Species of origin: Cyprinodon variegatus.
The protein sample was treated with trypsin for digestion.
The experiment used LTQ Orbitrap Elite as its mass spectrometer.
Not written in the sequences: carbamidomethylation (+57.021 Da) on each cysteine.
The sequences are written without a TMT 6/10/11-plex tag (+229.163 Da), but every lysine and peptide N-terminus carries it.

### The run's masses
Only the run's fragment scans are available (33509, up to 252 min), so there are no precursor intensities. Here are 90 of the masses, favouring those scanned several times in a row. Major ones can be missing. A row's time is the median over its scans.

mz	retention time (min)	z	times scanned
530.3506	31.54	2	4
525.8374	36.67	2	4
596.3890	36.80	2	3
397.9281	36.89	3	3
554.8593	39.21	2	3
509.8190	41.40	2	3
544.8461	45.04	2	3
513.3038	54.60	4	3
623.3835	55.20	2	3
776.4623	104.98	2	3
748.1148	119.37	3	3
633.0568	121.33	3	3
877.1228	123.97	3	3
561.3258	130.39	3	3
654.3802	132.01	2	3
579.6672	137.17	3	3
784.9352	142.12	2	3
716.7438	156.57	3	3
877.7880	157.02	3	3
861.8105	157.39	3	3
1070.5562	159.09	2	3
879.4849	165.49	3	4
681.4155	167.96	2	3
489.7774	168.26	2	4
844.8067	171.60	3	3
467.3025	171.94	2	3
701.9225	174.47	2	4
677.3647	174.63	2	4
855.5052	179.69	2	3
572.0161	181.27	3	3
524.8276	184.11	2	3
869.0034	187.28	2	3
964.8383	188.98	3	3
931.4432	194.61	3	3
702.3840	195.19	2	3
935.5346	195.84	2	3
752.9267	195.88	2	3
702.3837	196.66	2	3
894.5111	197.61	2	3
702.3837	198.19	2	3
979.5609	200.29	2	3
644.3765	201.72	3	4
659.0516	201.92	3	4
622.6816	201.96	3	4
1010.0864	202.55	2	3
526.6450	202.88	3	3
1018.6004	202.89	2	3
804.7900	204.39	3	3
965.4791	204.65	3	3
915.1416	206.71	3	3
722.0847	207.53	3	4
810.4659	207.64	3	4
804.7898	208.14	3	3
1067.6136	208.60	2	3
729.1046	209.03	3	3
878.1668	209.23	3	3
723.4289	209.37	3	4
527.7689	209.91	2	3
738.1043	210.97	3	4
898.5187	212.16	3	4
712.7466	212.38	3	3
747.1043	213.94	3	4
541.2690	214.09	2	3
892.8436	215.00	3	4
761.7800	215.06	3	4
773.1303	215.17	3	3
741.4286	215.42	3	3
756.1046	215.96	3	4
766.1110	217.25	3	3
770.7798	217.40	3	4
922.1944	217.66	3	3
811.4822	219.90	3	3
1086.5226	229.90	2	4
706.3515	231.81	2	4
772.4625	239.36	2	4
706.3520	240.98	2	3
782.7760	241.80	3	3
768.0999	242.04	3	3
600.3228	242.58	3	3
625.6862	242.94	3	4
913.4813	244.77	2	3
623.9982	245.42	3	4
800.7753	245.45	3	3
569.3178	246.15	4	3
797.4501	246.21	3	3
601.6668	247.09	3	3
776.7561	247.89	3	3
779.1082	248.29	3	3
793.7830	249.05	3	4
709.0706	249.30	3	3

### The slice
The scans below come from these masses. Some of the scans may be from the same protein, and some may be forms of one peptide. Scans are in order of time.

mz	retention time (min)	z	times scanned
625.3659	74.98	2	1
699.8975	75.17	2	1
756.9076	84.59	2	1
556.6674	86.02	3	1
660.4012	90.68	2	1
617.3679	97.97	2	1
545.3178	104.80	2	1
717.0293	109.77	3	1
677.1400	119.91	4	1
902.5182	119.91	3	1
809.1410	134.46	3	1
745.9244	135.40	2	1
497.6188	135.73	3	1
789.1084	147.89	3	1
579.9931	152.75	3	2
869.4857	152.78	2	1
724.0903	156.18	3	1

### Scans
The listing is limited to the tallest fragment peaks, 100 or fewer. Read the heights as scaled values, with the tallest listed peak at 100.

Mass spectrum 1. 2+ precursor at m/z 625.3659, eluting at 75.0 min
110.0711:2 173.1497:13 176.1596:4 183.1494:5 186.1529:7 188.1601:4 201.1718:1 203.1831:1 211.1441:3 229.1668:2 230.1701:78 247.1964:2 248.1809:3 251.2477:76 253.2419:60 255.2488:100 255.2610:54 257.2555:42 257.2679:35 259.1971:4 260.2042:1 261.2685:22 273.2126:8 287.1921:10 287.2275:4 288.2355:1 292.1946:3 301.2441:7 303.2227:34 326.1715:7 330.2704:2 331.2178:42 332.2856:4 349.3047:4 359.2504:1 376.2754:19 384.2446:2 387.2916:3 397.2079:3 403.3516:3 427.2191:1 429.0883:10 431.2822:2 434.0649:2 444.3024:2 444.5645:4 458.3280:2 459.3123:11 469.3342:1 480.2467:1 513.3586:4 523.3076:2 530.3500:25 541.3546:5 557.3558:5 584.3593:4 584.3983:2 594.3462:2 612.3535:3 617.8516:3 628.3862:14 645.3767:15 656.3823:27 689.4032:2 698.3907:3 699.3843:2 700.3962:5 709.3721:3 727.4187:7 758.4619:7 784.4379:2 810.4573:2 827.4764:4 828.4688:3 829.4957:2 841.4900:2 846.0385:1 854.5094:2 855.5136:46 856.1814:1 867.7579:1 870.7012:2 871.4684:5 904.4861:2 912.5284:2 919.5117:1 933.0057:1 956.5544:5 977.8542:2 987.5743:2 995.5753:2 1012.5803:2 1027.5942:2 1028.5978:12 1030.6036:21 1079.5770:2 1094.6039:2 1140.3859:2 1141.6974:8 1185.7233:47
Annotation: 376.28 y1, 523.31 y2, 594.35 y3, 709.37 y4, 919.51 y6, 331.22 b1, 541.35 b3, 656.38 b4, 727.42 b5, 359.25 y1-17, 459.31 y2-64, 530.35 y3-64, 645.38 y4-64, 758.46 y5-64, 855.51 y6-64, 810.46 b6-64, 303.22 a1, 513.36 a3, 628.39 a4, 230.17 cleaved tag
Top candidate: TPLDAM(ox)K
ID confidence: 0.90
Also possible: none close

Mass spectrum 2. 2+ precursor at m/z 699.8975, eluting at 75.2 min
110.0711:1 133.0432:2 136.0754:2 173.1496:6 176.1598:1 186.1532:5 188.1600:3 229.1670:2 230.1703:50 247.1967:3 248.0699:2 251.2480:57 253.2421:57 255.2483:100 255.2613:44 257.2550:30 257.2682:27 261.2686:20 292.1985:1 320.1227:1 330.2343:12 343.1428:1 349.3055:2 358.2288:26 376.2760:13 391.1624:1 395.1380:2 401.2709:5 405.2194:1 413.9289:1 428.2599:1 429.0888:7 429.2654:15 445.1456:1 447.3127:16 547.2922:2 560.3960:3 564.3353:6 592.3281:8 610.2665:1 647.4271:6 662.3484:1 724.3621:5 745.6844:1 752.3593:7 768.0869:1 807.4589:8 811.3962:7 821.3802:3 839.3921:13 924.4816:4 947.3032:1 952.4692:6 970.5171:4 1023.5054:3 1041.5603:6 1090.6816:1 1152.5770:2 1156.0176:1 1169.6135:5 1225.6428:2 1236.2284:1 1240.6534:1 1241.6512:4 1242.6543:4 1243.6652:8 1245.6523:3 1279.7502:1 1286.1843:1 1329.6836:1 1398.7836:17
Annotation: 376.28 y1, 447.31 y2, 560.40 y3, 647.43 y4, 807.46 y5, 970.52 y6, 1041.56 y7, 358.23 b1, 429.27 b2, 592.33 b3, 752.36 b4, 839.39 b5, 952.47 b6, 1023.51 b7, 821.38 b5-18, 330.23 a1, 401.27 a2, 564.34 a3, 724.36 a4, 811.40 a5, 924.48 a6, 1398.78 parent, 395.14 internal AYC, 133.04 imm(C(cam)), 136.08 imm(Y), 230.17 cleaved tag
Top candidate: QAYCSIAK
ID confidence: 0.99
Also possible: none close

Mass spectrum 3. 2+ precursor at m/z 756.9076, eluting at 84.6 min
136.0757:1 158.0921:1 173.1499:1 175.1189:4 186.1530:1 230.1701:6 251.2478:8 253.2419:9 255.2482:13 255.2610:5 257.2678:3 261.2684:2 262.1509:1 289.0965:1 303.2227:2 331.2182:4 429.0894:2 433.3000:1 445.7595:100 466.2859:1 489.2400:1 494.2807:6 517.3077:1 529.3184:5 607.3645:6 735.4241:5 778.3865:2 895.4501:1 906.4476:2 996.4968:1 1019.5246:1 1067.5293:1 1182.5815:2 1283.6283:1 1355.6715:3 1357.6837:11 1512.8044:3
Annotation: 175.12 y1, 262.15 y2, 517.31 y5, 778.39 y7, 906.45 y8, 1019.52 y9, 1182.58 y10, 331.22 b1, 494.28 b2, 607.36 b3, 735.42 b4, 895.45 b5, 996.50 b6, 1067.53 b7, 158.09 y1-17, 303.22 a1, 466.29 a2, 1512.80 parent, 136.08 imm(Y), 230.17 cleaved tag
Top candidate: TYIQCTAAISR
ID confidence: 0.99
Also possible: none close

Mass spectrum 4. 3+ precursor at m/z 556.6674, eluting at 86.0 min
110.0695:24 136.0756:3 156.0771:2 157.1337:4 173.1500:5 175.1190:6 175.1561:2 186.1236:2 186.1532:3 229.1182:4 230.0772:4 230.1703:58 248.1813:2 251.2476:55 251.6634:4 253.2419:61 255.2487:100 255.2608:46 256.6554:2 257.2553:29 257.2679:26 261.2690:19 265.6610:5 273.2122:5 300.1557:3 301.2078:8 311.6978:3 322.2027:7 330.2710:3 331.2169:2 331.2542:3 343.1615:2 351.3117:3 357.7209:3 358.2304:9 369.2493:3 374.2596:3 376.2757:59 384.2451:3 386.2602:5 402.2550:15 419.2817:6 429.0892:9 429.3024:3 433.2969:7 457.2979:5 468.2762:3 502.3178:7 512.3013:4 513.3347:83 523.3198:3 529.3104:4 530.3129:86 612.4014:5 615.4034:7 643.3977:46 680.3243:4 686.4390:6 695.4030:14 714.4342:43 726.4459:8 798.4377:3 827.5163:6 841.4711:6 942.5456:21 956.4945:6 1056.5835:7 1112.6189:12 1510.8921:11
Annotation: 376.28 y1, 513.33 y2, 612.40 y3, 726.45 y4, 841.47 y5, 301.21 b1, 402.26 b2, 530.31 b3, 643.40 b4, 714.43 b5, 827.52 b6, 942.55 b7, 1056.58 b8, 384.25 b2-18, 512.30 b3-18, 273.21 a1, 374.26 a2, 502.32 a3, 615.40 a4, 686.44 a5, 229.12 internal LD, 230.08 internal DN, 300.16 internal ALD, 343.16 internal LDN, 110.07 imm(H), 230.17 cleaved tag
Top candidate: ATQLALDNVHK
ID confidence: 0.99
Also possible: none close

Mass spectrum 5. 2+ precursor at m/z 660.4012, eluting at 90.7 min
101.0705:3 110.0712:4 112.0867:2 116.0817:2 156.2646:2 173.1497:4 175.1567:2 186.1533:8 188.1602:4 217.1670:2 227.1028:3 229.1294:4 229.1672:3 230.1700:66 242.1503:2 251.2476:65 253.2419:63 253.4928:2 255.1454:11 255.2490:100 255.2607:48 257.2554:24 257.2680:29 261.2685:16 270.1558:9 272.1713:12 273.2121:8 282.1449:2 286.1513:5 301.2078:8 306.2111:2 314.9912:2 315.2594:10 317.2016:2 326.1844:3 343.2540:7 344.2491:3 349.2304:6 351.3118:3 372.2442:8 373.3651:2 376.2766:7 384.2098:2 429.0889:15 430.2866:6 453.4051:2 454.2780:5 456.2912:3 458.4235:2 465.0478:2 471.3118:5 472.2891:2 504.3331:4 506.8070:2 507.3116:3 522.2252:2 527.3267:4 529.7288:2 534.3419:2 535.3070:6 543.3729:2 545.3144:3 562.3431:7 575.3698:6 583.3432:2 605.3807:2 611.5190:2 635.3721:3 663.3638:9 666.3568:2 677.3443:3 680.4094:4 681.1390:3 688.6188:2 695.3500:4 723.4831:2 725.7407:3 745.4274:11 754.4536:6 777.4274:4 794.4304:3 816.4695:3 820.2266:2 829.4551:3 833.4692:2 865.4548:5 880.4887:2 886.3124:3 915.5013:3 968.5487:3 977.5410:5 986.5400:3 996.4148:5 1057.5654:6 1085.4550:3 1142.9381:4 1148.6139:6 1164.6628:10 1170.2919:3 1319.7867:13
Annotation: 376.28 y1, 504.33 y2, 575.37 y3, 777.43 y5, 977.54 y7, 343.25 b1, 430.29 b2, 543.37 b3, 745.43 b5, 816.47 b6, 315.26 a1, 1319.79 parent, 101.07 imm(Q), 230.17 cleaved tag
Top candidate: ISLSDAQK
ID confidence: 0.90
Also possible: none close

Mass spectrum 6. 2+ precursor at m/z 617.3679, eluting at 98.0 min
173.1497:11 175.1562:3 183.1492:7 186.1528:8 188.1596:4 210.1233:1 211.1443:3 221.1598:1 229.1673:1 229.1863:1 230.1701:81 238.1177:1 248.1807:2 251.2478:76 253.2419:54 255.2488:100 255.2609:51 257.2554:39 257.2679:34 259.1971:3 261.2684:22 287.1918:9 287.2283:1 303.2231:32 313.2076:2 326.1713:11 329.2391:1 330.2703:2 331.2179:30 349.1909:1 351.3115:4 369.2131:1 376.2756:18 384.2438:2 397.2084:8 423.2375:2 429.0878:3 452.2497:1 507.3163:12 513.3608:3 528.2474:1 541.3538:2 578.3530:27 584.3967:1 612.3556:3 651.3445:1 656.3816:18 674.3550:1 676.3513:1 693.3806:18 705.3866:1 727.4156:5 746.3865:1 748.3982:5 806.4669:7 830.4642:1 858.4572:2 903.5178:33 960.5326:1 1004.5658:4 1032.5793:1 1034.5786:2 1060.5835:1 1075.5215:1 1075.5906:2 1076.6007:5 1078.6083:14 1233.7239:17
Against scan 1, this peptide measures about 16.00 Da lighter. Shared peaks include scan 1's b1, b3, b4, b5 and y1. Shifted by that mass: scan 1's y2 to 507.32, y3 to 578.35, y4 to 693.38, y6 to 903.52.
Annotation: 376.28 y1, 507.32 y2, 578.35 y3, 693.38 y4, 806.47 y5, 903.52 y6, 331.22 b1, 541.35 b3, 656.38 b4, 727.42 b5, 858.46 b6, 676.35 y4-17, 303.22 a1, 513.36 a3, 830.46 a6, 1233.72 parent, 326.17 internal PLD, 397.21 internal PLDA, 528.25 internal PLDAM, 230.17 cleaved tag
Top candidate: TPLDAMK
ID confidence: 0.99
Also possible: none close

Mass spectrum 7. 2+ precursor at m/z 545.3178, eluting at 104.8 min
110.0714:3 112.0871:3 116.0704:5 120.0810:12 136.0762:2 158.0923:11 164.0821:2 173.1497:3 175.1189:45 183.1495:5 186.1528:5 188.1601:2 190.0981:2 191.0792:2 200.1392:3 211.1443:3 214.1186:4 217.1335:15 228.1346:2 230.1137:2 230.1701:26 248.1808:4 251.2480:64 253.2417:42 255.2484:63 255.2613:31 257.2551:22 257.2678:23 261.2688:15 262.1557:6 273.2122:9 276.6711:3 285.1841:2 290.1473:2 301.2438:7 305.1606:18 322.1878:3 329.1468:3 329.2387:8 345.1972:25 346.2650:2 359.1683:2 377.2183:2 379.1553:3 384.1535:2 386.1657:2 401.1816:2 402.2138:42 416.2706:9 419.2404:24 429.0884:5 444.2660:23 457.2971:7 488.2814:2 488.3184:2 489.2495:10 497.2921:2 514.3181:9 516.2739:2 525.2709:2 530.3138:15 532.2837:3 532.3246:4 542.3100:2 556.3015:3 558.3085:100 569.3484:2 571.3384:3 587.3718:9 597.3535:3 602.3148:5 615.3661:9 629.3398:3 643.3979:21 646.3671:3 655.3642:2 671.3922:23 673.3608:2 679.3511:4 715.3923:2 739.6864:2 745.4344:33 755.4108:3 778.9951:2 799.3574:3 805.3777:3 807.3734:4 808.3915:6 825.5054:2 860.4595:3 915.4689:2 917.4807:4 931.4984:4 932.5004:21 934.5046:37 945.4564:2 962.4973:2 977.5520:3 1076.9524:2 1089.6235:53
Annotation: 175.12 y1, 322.19 y2, 419.24 y3, 532.32 y4, 646.37 y5, 745.43 y6, 345.20 b1, 444.27 b2, 558.31 b3, 671.39 b4, 158.09 y1-17, 305.16 y2-17, 402.21 y3-17, 629.34 y5-17, 416.27 a2, 530.31 a3, 643.40 a4, 1089.62 parent, 112.09 imm(R-17), 120.08 imm(F), 230.17 cleaved tag
Top candidate: DVNIPFR
ID confidence: 0.99
Also possible: none close

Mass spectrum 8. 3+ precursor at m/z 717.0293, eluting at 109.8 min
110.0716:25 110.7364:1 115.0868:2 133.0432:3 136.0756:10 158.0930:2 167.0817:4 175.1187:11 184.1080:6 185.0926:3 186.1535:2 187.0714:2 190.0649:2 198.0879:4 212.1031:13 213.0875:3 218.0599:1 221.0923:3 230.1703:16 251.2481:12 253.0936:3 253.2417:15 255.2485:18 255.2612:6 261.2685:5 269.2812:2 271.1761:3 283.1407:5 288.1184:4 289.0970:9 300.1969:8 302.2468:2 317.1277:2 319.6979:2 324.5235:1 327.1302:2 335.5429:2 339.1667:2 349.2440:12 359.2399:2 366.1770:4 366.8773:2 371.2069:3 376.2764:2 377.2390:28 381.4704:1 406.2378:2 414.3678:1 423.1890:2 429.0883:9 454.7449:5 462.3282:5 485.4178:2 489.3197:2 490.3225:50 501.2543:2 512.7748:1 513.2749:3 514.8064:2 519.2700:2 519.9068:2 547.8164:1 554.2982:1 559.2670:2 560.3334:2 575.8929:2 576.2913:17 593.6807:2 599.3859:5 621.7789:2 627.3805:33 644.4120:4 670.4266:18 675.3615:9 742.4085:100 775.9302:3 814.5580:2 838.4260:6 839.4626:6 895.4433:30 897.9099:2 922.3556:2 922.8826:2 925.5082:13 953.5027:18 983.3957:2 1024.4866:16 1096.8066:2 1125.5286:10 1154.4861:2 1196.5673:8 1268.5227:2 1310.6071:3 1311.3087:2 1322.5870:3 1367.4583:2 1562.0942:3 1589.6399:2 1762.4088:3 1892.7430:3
Annotation: 175.12 y1, 359.24 y3, 519.27 y4, 576.29 y5, 675.36 y6, 838.43 y7, 895.44 y8, 1024.49 y9, 1125.53 y10, 1196.57 y11, 1310.61 y12, 377.24 b1, 490.32 b2, 627.38 b3, 742.41 b4, 839.46 b5, 953.50 b6, 512.77 b7^2+, 158.09 y1-17, 271.18 y2-17, 559.27 y5-17, 349.24 a1, 462.33 a2, 599.39 a3, 925.51 a6, 184.11 internal PN-28, 185.09 internal DP-28, 187.07 internal EG, 190.06 internal GC-28, 212.10 internal PN, 213.09 internal DP, 218.06 internal GC, 221.09 internal GY, 253.09 internal HD, 283.14 internal PNA, 288.12 internal TEG, 289.10 internal GCA, 317.13 internal VGC, 327.13 internal DPN, 366.18 internal LHD, 110.07 imm(H), 133.04 imm(C(cam)), 136.08 imm(Y), 230.17 cleaved tag
Top candidate: FLHDPNATEGYVGCALR
ID confidence: 0.99
Also possible: none close

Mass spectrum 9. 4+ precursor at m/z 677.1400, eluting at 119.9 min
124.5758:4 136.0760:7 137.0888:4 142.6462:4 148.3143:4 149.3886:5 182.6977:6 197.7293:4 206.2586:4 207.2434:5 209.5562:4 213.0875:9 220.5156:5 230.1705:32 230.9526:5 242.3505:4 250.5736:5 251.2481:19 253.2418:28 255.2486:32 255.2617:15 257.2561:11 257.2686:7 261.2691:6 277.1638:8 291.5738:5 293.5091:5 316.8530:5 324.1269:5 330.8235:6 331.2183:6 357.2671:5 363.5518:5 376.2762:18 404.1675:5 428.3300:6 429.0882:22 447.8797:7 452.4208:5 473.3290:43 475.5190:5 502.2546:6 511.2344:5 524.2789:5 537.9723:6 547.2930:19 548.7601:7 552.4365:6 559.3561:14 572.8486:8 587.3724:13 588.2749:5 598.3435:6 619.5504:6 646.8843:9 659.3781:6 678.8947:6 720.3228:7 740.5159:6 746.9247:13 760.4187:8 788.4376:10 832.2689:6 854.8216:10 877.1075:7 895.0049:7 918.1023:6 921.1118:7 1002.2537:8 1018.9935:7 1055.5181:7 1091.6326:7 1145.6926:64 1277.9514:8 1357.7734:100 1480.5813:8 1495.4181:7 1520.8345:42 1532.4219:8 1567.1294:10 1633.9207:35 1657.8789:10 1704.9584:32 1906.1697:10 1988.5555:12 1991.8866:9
Annotation: 376.28 y1, 473.33 y2, 587.37 y3, 331.22 b1, 547.29 b3, 788.44 b5, 1145.69 b6, 1357.77 b8, 1520.83 b9, 1633.92 b10, 1704.96 b11, 213.09 internal PD, 136.08 imm(Y), 230.17 cleaved tag
Top candidate: TTDIQKPDYLATVDVNPK
ID confidence: 0.99
Also possible: none close

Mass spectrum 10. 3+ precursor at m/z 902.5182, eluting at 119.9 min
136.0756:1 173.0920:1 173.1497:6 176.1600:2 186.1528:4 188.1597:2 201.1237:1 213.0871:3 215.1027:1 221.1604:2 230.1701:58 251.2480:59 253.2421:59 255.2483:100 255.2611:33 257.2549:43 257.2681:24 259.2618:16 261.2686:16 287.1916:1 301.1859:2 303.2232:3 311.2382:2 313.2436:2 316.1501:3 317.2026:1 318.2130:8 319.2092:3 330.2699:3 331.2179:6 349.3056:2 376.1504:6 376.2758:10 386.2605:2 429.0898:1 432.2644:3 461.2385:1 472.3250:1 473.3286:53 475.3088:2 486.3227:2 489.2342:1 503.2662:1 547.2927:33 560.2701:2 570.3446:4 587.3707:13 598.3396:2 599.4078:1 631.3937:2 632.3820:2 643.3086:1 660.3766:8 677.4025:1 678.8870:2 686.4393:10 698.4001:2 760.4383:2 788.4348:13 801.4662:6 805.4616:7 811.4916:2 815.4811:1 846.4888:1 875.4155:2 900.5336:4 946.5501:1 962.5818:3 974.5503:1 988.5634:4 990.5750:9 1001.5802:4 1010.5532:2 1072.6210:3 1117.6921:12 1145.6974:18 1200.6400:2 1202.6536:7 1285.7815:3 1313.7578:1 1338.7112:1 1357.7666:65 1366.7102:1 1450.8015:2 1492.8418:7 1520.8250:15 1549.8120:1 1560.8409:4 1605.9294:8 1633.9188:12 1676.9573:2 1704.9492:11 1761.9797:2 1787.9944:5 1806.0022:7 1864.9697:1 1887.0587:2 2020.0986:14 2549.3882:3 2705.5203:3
Same neutral mass as scan 9, in a different charge state and at about the same time. Shared peaks include scan 9's b6, b8, b9, b10, b11, y1, y2 and y3.
Annotation: 376.28 y1, 473.33 y2, 587.37 y3, 686.44 y4, 801.47 y5, 900.53 y6, 1001.58 y7, 1072.62 y8, 1560.84 y12, 331.22 b1, 432.26 b2, 547.29 b3, 660.38 b4, 788.43 b5, 1145.70 b6, 1357.77 b8, 1520.83 b9, 1633.92 b10, 1704.95 b11, 1806.00 b12, 2020.10 b14, 1010.55 b14^2+, 570.34 y3-17, 1787.99 b12-18, 1887.06 b13-18, 303.22 a1, 632.38 a4, 760.44 a5, 1117.69 a6, 1492.84 a9, 1605.93 a10, 1676.96 a11, 2705.52 parent, 316.15 internal TVD, 376.15 internal PDY, 489.23 internal PDYL, 560.27 internal PDYLA, 599.41 internal IQK, 698.40 internal QKPD, 136.08 imm(Y), 230.17 cleaved tag
Top candidate: TTDIQKPDYLATVDVNPK
ID confidence: 0.99
Also possible: none close

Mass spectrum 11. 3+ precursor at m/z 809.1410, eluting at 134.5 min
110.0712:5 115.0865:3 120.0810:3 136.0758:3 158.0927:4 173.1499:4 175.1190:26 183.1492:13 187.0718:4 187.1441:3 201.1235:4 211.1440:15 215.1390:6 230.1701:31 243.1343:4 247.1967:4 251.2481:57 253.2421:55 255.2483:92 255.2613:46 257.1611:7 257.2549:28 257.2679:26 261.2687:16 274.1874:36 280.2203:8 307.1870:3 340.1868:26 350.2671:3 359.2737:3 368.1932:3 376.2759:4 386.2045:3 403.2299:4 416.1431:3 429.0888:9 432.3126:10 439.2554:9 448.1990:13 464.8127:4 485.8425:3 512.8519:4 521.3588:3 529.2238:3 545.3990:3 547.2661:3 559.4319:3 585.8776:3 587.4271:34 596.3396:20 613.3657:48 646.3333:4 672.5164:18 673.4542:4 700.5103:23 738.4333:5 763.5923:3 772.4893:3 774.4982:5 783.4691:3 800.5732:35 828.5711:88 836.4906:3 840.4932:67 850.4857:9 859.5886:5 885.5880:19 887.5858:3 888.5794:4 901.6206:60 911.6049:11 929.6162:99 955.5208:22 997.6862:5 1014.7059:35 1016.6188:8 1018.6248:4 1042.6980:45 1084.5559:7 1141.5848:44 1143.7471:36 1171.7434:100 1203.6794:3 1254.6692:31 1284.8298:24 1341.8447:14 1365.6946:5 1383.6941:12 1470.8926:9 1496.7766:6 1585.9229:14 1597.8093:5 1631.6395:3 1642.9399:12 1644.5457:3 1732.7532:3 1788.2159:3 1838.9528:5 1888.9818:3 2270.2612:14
Annotation: 175.12 y1, 274.19 y2, 403.23 y3, 613.37 y5, 307.19 y5^2+, 783.47 y7, 840.49 y8, 955.52 y9, 1084.56 y10, 1141.58 y11, 1254.67 y12, 587.43 b1, 700.51 b2, 828.57 b3, 929.62 b4, 1042.70 b5, 1171.74 b6, 1284.83 b7, 1341.84 b8, 1470.89 b9, 1585.92 b10, 1642.94 b11, 850.49 b12^2+, 158.09 y1-17, 257.16 y2-17, 386.20 y3-17, 596.34 y5-17, 1365.69 y13-18, 911.60 b4-18, 512.85 b5-18^2+, 559.43 a1, 672.52 a2, 800.57 a3, 901.62 a4, 1014.71 a5, 1143.75 a6, 183.15 internal IP-28, 187.07 internal GE, 187.14 internal TL-28, 211.14 internal IP, 215.14 internal TL, 243.13 internal LE, 340.19 internal PLE, 439.26 internal PLEV, 230.17 cleaved tag
Top candidate: KLQTLELGEDGGIPLEVR
ID confidence: 0.99
Also possible: none close

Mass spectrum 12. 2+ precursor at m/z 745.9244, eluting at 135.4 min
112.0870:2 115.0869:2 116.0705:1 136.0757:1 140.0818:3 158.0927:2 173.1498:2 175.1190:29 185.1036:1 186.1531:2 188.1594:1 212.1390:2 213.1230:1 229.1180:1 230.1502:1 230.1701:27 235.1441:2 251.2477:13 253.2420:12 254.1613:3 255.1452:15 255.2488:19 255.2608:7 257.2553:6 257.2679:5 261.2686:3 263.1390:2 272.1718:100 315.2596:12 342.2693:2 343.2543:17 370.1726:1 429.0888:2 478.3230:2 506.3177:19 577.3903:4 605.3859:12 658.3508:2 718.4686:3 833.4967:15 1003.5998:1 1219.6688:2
Annotation: 175.12 y1, 272.17 y2, 658.35 y6, 343.25 b1, 506.32 b2, 605.39 b3, 718.47 b4, 833.50 b5, 1003.60 b7, 1219.67 b9, 158.09 y1-17, 254.16 y2-18, 255.15 y2-17, 370.17 y3-17, 315.26 a1, 478.32 a2, 577.39 a3, 229.12 internal ID, 235.14 internal YV-28, 263.14 internal YV, 112.09 imm(R-17), 136.08 imm(Y), 230.17 cleaved tag
Top candidate: IYVIDIGTDPR
ID confidence: 0.99
Also possible: none close

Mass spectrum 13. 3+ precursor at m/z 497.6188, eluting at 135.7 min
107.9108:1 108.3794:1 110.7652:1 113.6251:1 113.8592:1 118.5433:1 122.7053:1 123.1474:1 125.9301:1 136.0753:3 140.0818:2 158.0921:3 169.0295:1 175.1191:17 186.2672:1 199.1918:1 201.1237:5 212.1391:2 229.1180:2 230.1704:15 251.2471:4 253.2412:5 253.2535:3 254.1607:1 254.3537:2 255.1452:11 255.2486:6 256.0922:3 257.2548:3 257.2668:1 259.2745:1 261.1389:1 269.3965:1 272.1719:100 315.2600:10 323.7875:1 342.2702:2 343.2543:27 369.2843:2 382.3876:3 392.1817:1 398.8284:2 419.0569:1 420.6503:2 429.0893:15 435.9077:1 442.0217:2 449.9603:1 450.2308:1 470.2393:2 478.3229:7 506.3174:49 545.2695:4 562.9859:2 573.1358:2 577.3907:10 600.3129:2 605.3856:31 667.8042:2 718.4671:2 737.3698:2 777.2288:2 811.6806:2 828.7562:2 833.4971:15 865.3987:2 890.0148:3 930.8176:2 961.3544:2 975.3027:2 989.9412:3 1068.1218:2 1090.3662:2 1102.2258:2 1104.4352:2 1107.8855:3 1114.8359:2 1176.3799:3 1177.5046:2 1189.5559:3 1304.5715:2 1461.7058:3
Same neutral mass as scan 12, at another charge and at about the same time. Shared peaks include scan 12's b1, b2, b3, b4, b5, y1 and y2.
Annotation: 175.12 y1, 272.17 y2, 545.27 y5, 343.25 b1, 506.32 b2, 605.39 b3, 718.47 b4, 833.50 b5, 158.09 y1-17, 254.16 y2-18, 255.15 y2-17, 470.24 y4-18, 315.26 a1, 478.32 a2, 577.39 a3, 201.12 internal ID-28, 229.12 internal ID, 136.08 imm(Y), 230.17 cleaved tag
Top candidate: IYVIDIGTDPR
ID confidence: 0.99
Also possible: none close

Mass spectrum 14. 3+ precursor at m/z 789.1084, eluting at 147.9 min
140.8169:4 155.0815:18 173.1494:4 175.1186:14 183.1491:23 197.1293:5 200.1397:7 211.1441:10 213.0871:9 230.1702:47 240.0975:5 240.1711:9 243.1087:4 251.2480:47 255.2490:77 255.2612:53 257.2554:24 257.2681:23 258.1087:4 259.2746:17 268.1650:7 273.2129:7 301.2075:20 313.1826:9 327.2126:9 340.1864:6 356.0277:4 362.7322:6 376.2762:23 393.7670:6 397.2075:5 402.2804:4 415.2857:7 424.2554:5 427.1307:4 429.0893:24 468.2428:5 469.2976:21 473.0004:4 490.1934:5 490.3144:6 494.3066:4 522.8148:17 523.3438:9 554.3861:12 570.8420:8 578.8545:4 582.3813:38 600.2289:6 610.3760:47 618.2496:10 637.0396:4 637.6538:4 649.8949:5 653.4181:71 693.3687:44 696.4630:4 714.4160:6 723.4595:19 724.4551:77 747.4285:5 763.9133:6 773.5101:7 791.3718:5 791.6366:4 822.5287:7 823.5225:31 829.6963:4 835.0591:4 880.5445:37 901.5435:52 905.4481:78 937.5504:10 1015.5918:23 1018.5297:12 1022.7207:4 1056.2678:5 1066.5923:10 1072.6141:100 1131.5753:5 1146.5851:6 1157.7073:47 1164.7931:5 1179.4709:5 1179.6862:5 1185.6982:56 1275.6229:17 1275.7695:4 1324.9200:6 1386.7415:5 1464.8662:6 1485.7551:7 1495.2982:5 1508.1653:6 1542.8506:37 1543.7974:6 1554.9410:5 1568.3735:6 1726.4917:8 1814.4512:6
Annotation: 175.12 y1, 693.37 y5, 905.45 y7, 1018.53 y8, 1146.59 y9, 1275.62 y10, 1485.76 y12, 301.21 b1, 469.30 b3, 582.38 b4, 653.42 b5, 724.46 b6, 823.52 b7, 880.54 b8, 791.37 y6-17, 273.21 a1, 554.39 a4, 696.46 a6, 268.17 internal GPI, 340.19 internal PIE, 397.21 internal GPIE, 424.26 internal PAIAA, 468.24 internal PIEQ, 490.19 internal PDYN, 618.25 internal PDYNQ, 230.17 cleaved tag
Top candidate: APAIAAVGPIEQLPDYNQIR
ID confidence: 0.99
Also possible: none close
Probable co-eluting peptide: KAQDNGLLEDVISFK, charge 3, m/z 788.80; its peaks: 376.28 y1, 523.34 y2, 610.38 y3, 723.46 y4, 822.53 y5, 937.55 y6, 1015.59 b5, 1066.59 y7, 1072.61 b6, 1179.69 y8, 1185.70 b7, 1542.85 b10

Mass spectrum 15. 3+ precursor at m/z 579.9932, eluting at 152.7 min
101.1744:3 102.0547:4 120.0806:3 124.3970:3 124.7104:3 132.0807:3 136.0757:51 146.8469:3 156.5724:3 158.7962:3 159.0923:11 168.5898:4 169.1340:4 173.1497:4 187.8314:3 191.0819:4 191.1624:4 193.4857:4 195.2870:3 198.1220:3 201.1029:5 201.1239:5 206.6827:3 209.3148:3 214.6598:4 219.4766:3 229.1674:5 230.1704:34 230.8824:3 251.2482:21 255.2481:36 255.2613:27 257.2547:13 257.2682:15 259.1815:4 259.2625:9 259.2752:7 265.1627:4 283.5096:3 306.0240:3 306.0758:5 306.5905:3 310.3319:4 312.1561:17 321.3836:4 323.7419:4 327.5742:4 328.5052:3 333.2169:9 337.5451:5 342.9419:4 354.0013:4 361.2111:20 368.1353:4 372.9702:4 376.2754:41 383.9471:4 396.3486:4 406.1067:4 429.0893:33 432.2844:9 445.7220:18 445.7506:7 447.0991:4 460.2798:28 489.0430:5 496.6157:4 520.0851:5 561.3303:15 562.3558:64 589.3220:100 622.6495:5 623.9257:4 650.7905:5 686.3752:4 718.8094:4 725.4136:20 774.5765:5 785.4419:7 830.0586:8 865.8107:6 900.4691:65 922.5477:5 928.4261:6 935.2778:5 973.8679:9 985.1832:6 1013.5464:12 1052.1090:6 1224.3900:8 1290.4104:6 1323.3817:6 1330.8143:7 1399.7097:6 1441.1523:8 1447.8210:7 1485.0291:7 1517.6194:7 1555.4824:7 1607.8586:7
Annotation: 376.28 y1, 562.36 y2, 725.41 y3, 361.21 b1, 460.28 b2, 589.32 b3, 686.38 b4, 785.44 b5, 900.47 b6, 1013.55 b7, 333.22 a1, 432.28 a2, 561.33 a3, 312.16 internal PVD, 102.05 imm(E), 136.08 imm(Y), 159.09 imm(W), 230.17 cleaved tag
Top candidate: MVEPVDLYWK
ID confidence: 0.99
Also possible: none close

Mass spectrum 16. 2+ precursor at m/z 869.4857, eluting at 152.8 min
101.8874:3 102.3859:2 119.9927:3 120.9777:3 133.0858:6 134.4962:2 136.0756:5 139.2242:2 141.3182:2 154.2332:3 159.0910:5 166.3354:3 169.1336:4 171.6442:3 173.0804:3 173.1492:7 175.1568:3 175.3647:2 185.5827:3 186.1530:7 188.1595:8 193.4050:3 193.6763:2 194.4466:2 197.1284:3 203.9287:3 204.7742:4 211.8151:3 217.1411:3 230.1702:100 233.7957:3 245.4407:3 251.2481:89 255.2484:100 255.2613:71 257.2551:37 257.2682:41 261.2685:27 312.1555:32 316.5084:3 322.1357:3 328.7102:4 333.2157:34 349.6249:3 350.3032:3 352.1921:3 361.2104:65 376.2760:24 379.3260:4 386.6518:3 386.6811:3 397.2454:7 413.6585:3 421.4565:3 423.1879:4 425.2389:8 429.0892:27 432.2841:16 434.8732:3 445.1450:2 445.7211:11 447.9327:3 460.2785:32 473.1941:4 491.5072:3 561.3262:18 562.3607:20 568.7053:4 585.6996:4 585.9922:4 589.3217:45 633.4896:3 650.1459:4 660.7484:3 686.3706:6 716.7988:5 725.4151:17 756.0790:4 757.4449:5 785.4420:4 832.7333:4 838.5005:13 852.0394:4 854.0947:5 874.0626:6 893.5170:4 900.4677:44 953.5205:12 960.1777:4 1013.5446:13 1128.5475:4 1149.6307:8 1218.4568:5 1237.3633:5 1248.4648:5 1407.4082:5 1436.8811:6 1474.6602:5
The same neutral mass as scan 15, in a different charge state and at about the same time. Recurring here: scan 15's b3, b4, b5, b6, b7, y1, y2 and y3.
Annotation: 376.28 y1, 562.36 y2, 725.42 y3, 838.50 y4, 953.52 y5, 361.21 b1, 460.28 b2, 589.32 b3, 686.37 b4, 785.44 b5, 900.47 b6, 1013.54 b7, 333.22 a1, 432.28 a2, 561.33 a3, 757.44 a5, 312.16 internal PVD, 425.24 internal VEPV, 136.08 imm(Y), 159.09 imm(W), 230.17 cleaved tag
Top candidate: MVEPVDLYWK
ID confidence: 0.99
Also possible: none close

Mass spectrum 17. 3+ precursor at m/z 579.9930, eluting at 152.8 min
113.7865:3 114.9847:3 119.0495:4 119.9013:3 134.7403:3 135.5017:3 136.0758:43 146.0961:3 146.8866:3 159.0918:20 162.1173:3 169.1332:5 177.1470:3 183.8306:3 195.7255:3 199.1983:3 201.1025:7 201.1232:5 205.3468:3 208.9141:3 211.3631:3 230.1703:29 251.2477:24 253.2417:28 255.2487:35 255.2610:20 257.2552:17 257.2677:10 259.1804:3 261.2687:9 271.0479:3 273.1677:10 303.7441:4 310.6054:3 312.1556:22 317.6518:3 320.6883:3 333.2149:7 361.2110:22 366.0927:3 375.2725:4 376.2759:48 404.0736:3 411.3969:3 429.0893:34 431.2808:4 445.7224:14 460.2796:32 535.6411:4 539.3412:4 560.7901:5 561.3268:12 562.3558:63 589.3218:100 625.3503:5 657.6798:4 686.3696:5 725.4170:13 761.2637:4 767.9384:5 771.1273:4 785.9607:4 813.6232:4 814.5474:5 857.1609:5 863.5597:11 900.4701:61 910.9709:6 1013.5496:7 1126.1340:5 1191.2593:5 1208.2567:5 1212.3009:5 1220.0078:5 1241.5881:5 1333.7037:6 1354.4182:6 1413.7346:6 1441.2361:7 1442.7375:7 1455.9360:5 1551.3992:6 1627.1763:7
The same neutral mass as scan 16, in a different charge state and at about the same time. Recurring here: that scan's b2, b3, b4, b6, b7, y1, y2 and y3.
Annotation: 376.28 y1, 562.36 y2, 725.42 y3, 361.21 b1, 460.28 b2, 589.32 b3, 686.37 b4, 900.47 b6, 1013.55 b7, 273.17 y2-17^2+, 333.21 a1, 561.33 a3, 312.16 internal PVD, 136.08 imm(Y), 159.09 imm(W), 230.17 cleaved tag
Top candidate: MVEPVDLYWK
ID confidence: 0.99
Also possible: none close

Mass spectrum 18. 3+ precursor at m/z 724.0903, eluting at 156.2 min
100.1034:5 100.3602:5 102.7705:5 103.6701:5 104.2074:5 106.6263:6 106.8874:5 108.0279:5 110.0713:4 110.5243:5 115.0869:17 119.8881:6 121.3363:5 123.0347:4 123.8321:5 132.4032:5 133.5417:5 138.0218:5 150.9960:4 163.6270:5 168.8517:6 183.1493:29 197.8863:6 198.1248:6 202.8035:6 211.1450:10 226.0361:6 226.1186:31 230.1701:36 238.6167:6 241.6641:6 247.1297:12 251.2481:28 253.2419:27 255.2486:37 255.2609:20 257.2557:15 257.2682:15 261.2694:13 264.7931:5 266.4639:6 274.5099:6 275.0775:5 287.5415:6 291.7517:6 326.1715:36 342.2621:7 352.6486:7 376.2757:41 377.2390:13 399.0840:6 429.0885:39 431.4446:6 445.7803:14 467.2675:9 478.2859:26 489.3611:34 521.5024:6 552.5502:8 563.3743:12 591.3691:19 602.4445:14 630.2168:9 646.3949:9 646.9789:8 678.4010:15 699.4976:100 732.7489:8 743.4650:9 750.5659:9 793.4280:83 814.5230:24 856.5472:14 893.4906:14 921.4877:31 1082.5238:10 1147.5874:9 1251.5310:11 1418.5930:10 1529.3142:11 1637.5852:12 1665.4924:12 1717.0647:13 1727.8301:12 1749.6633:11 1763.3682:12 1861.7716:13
Annotation: 376.28 y1, 489.36 y2, 602.44 y3, 699.50 y4, 814.52 y5, 377.24 b1, 478.29 b2, 591.37 b3, 678.40 b4, 793.43 b5, 921.49 b6, 563.37 a3, 893.49 a6, 326.17 internal PID, 230.17 cleaved tag
Top candidate: FTISDQPQPIDPLLK
ID confidence: 0.99
Also possible: none close

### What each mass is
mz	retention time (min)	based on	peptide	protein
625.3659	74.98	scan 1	TPLDAM(ox)K	Methanethiol oxidase (A0A3Q2CXJ8)
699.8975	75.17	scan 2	QAYCSIAK	Cullin-associated and neddylation-dissociated 1 (A0A3Q2GPY2)
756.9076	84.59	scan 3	TYIQCTAAISR	Cullin-associated and neddylation-dissociated 1 (A0A3Q2GPY2)
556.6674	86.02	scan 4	ATQLALDNVHK	Aminopeptidase (A0A3Q2CW86)
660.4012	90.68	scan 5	ISLSDAQK	Aminopeptidase (A0A3Q2CW86)
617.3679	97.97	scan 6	TPLDAMK	Methanethiol oxidase (A0A3Q2CXJ8)
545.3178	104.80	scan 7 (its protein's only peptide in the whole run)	DVNIPFR	Sulfotransferase (A0A3Q2E8V0) (rests on one peptide)
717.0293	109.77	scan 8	FLHDPNATEGYVGCALR	Methanethiol oxidase (A0A3Q2CXJ8)
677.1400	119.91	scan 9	TTDIQKPDYLATVDVNPK	Methanethiol oxidase (A0A3Q2CXJ8)
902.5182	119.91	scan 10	TTDIQKPDYLATVDVNPK	Methanethiol oxidase (A0A3Q2CXJ8)
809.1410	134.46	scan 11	KLQTLELGEDGGIPLEVR	Methanethiol oxidase (A0A3Q2CXJ8)
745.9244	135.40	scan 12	IYVIDIGTDPR	Methanethiol oxidase (A0A3Q2CXJ8)
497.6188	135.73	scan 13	IYVIDIGTDPR	Methanethiol oxidase (A0A3Q2CXJ8)
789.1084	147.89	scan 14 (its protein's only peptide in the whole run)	APAIAAVGPIEQLPDYNQIR	Mitochondrial-processing peptidase subunit beta (A0A3Q2C815) (rests on one peptide)
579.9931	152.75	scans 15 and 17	MVEPVDLYWK	Methanethiol oxidase (A0A3Q2CXJ8)
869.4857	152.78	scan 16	MVEPVDLYWK	Methanethiol oxidase (A0A3Q2CXJ8)
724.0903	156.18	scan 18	FTISDQPQPIDPLLK	Cullin-associated and neddylation-dissociated 1 (A0A3Q2GPY2)

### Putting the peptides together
- Scans 1, 6, 8, 9, 10, 11, 12, 13, 15, 16 and 17: 6 peptides of Methanethiol oxidase (A0A3Q2CXJ8). These scans cover residues 13-19, 34-51, 103-113, 120-129 and 237-271 of its 472 residues.
- Scans 2, 3 and 18: 3 peptides of Cullin-associated and neddylation-dissociated 1 (A0A3Q2GPY2). These scans cover residues 233-243, 799-806 and 995-1009 of its 1234 residues.
- Scans 4 and 5: 2 peptides of Aminopeptidase (A0A3Q2CW86). These scans cover residues 789-796 and 905-915 of its 936 residues.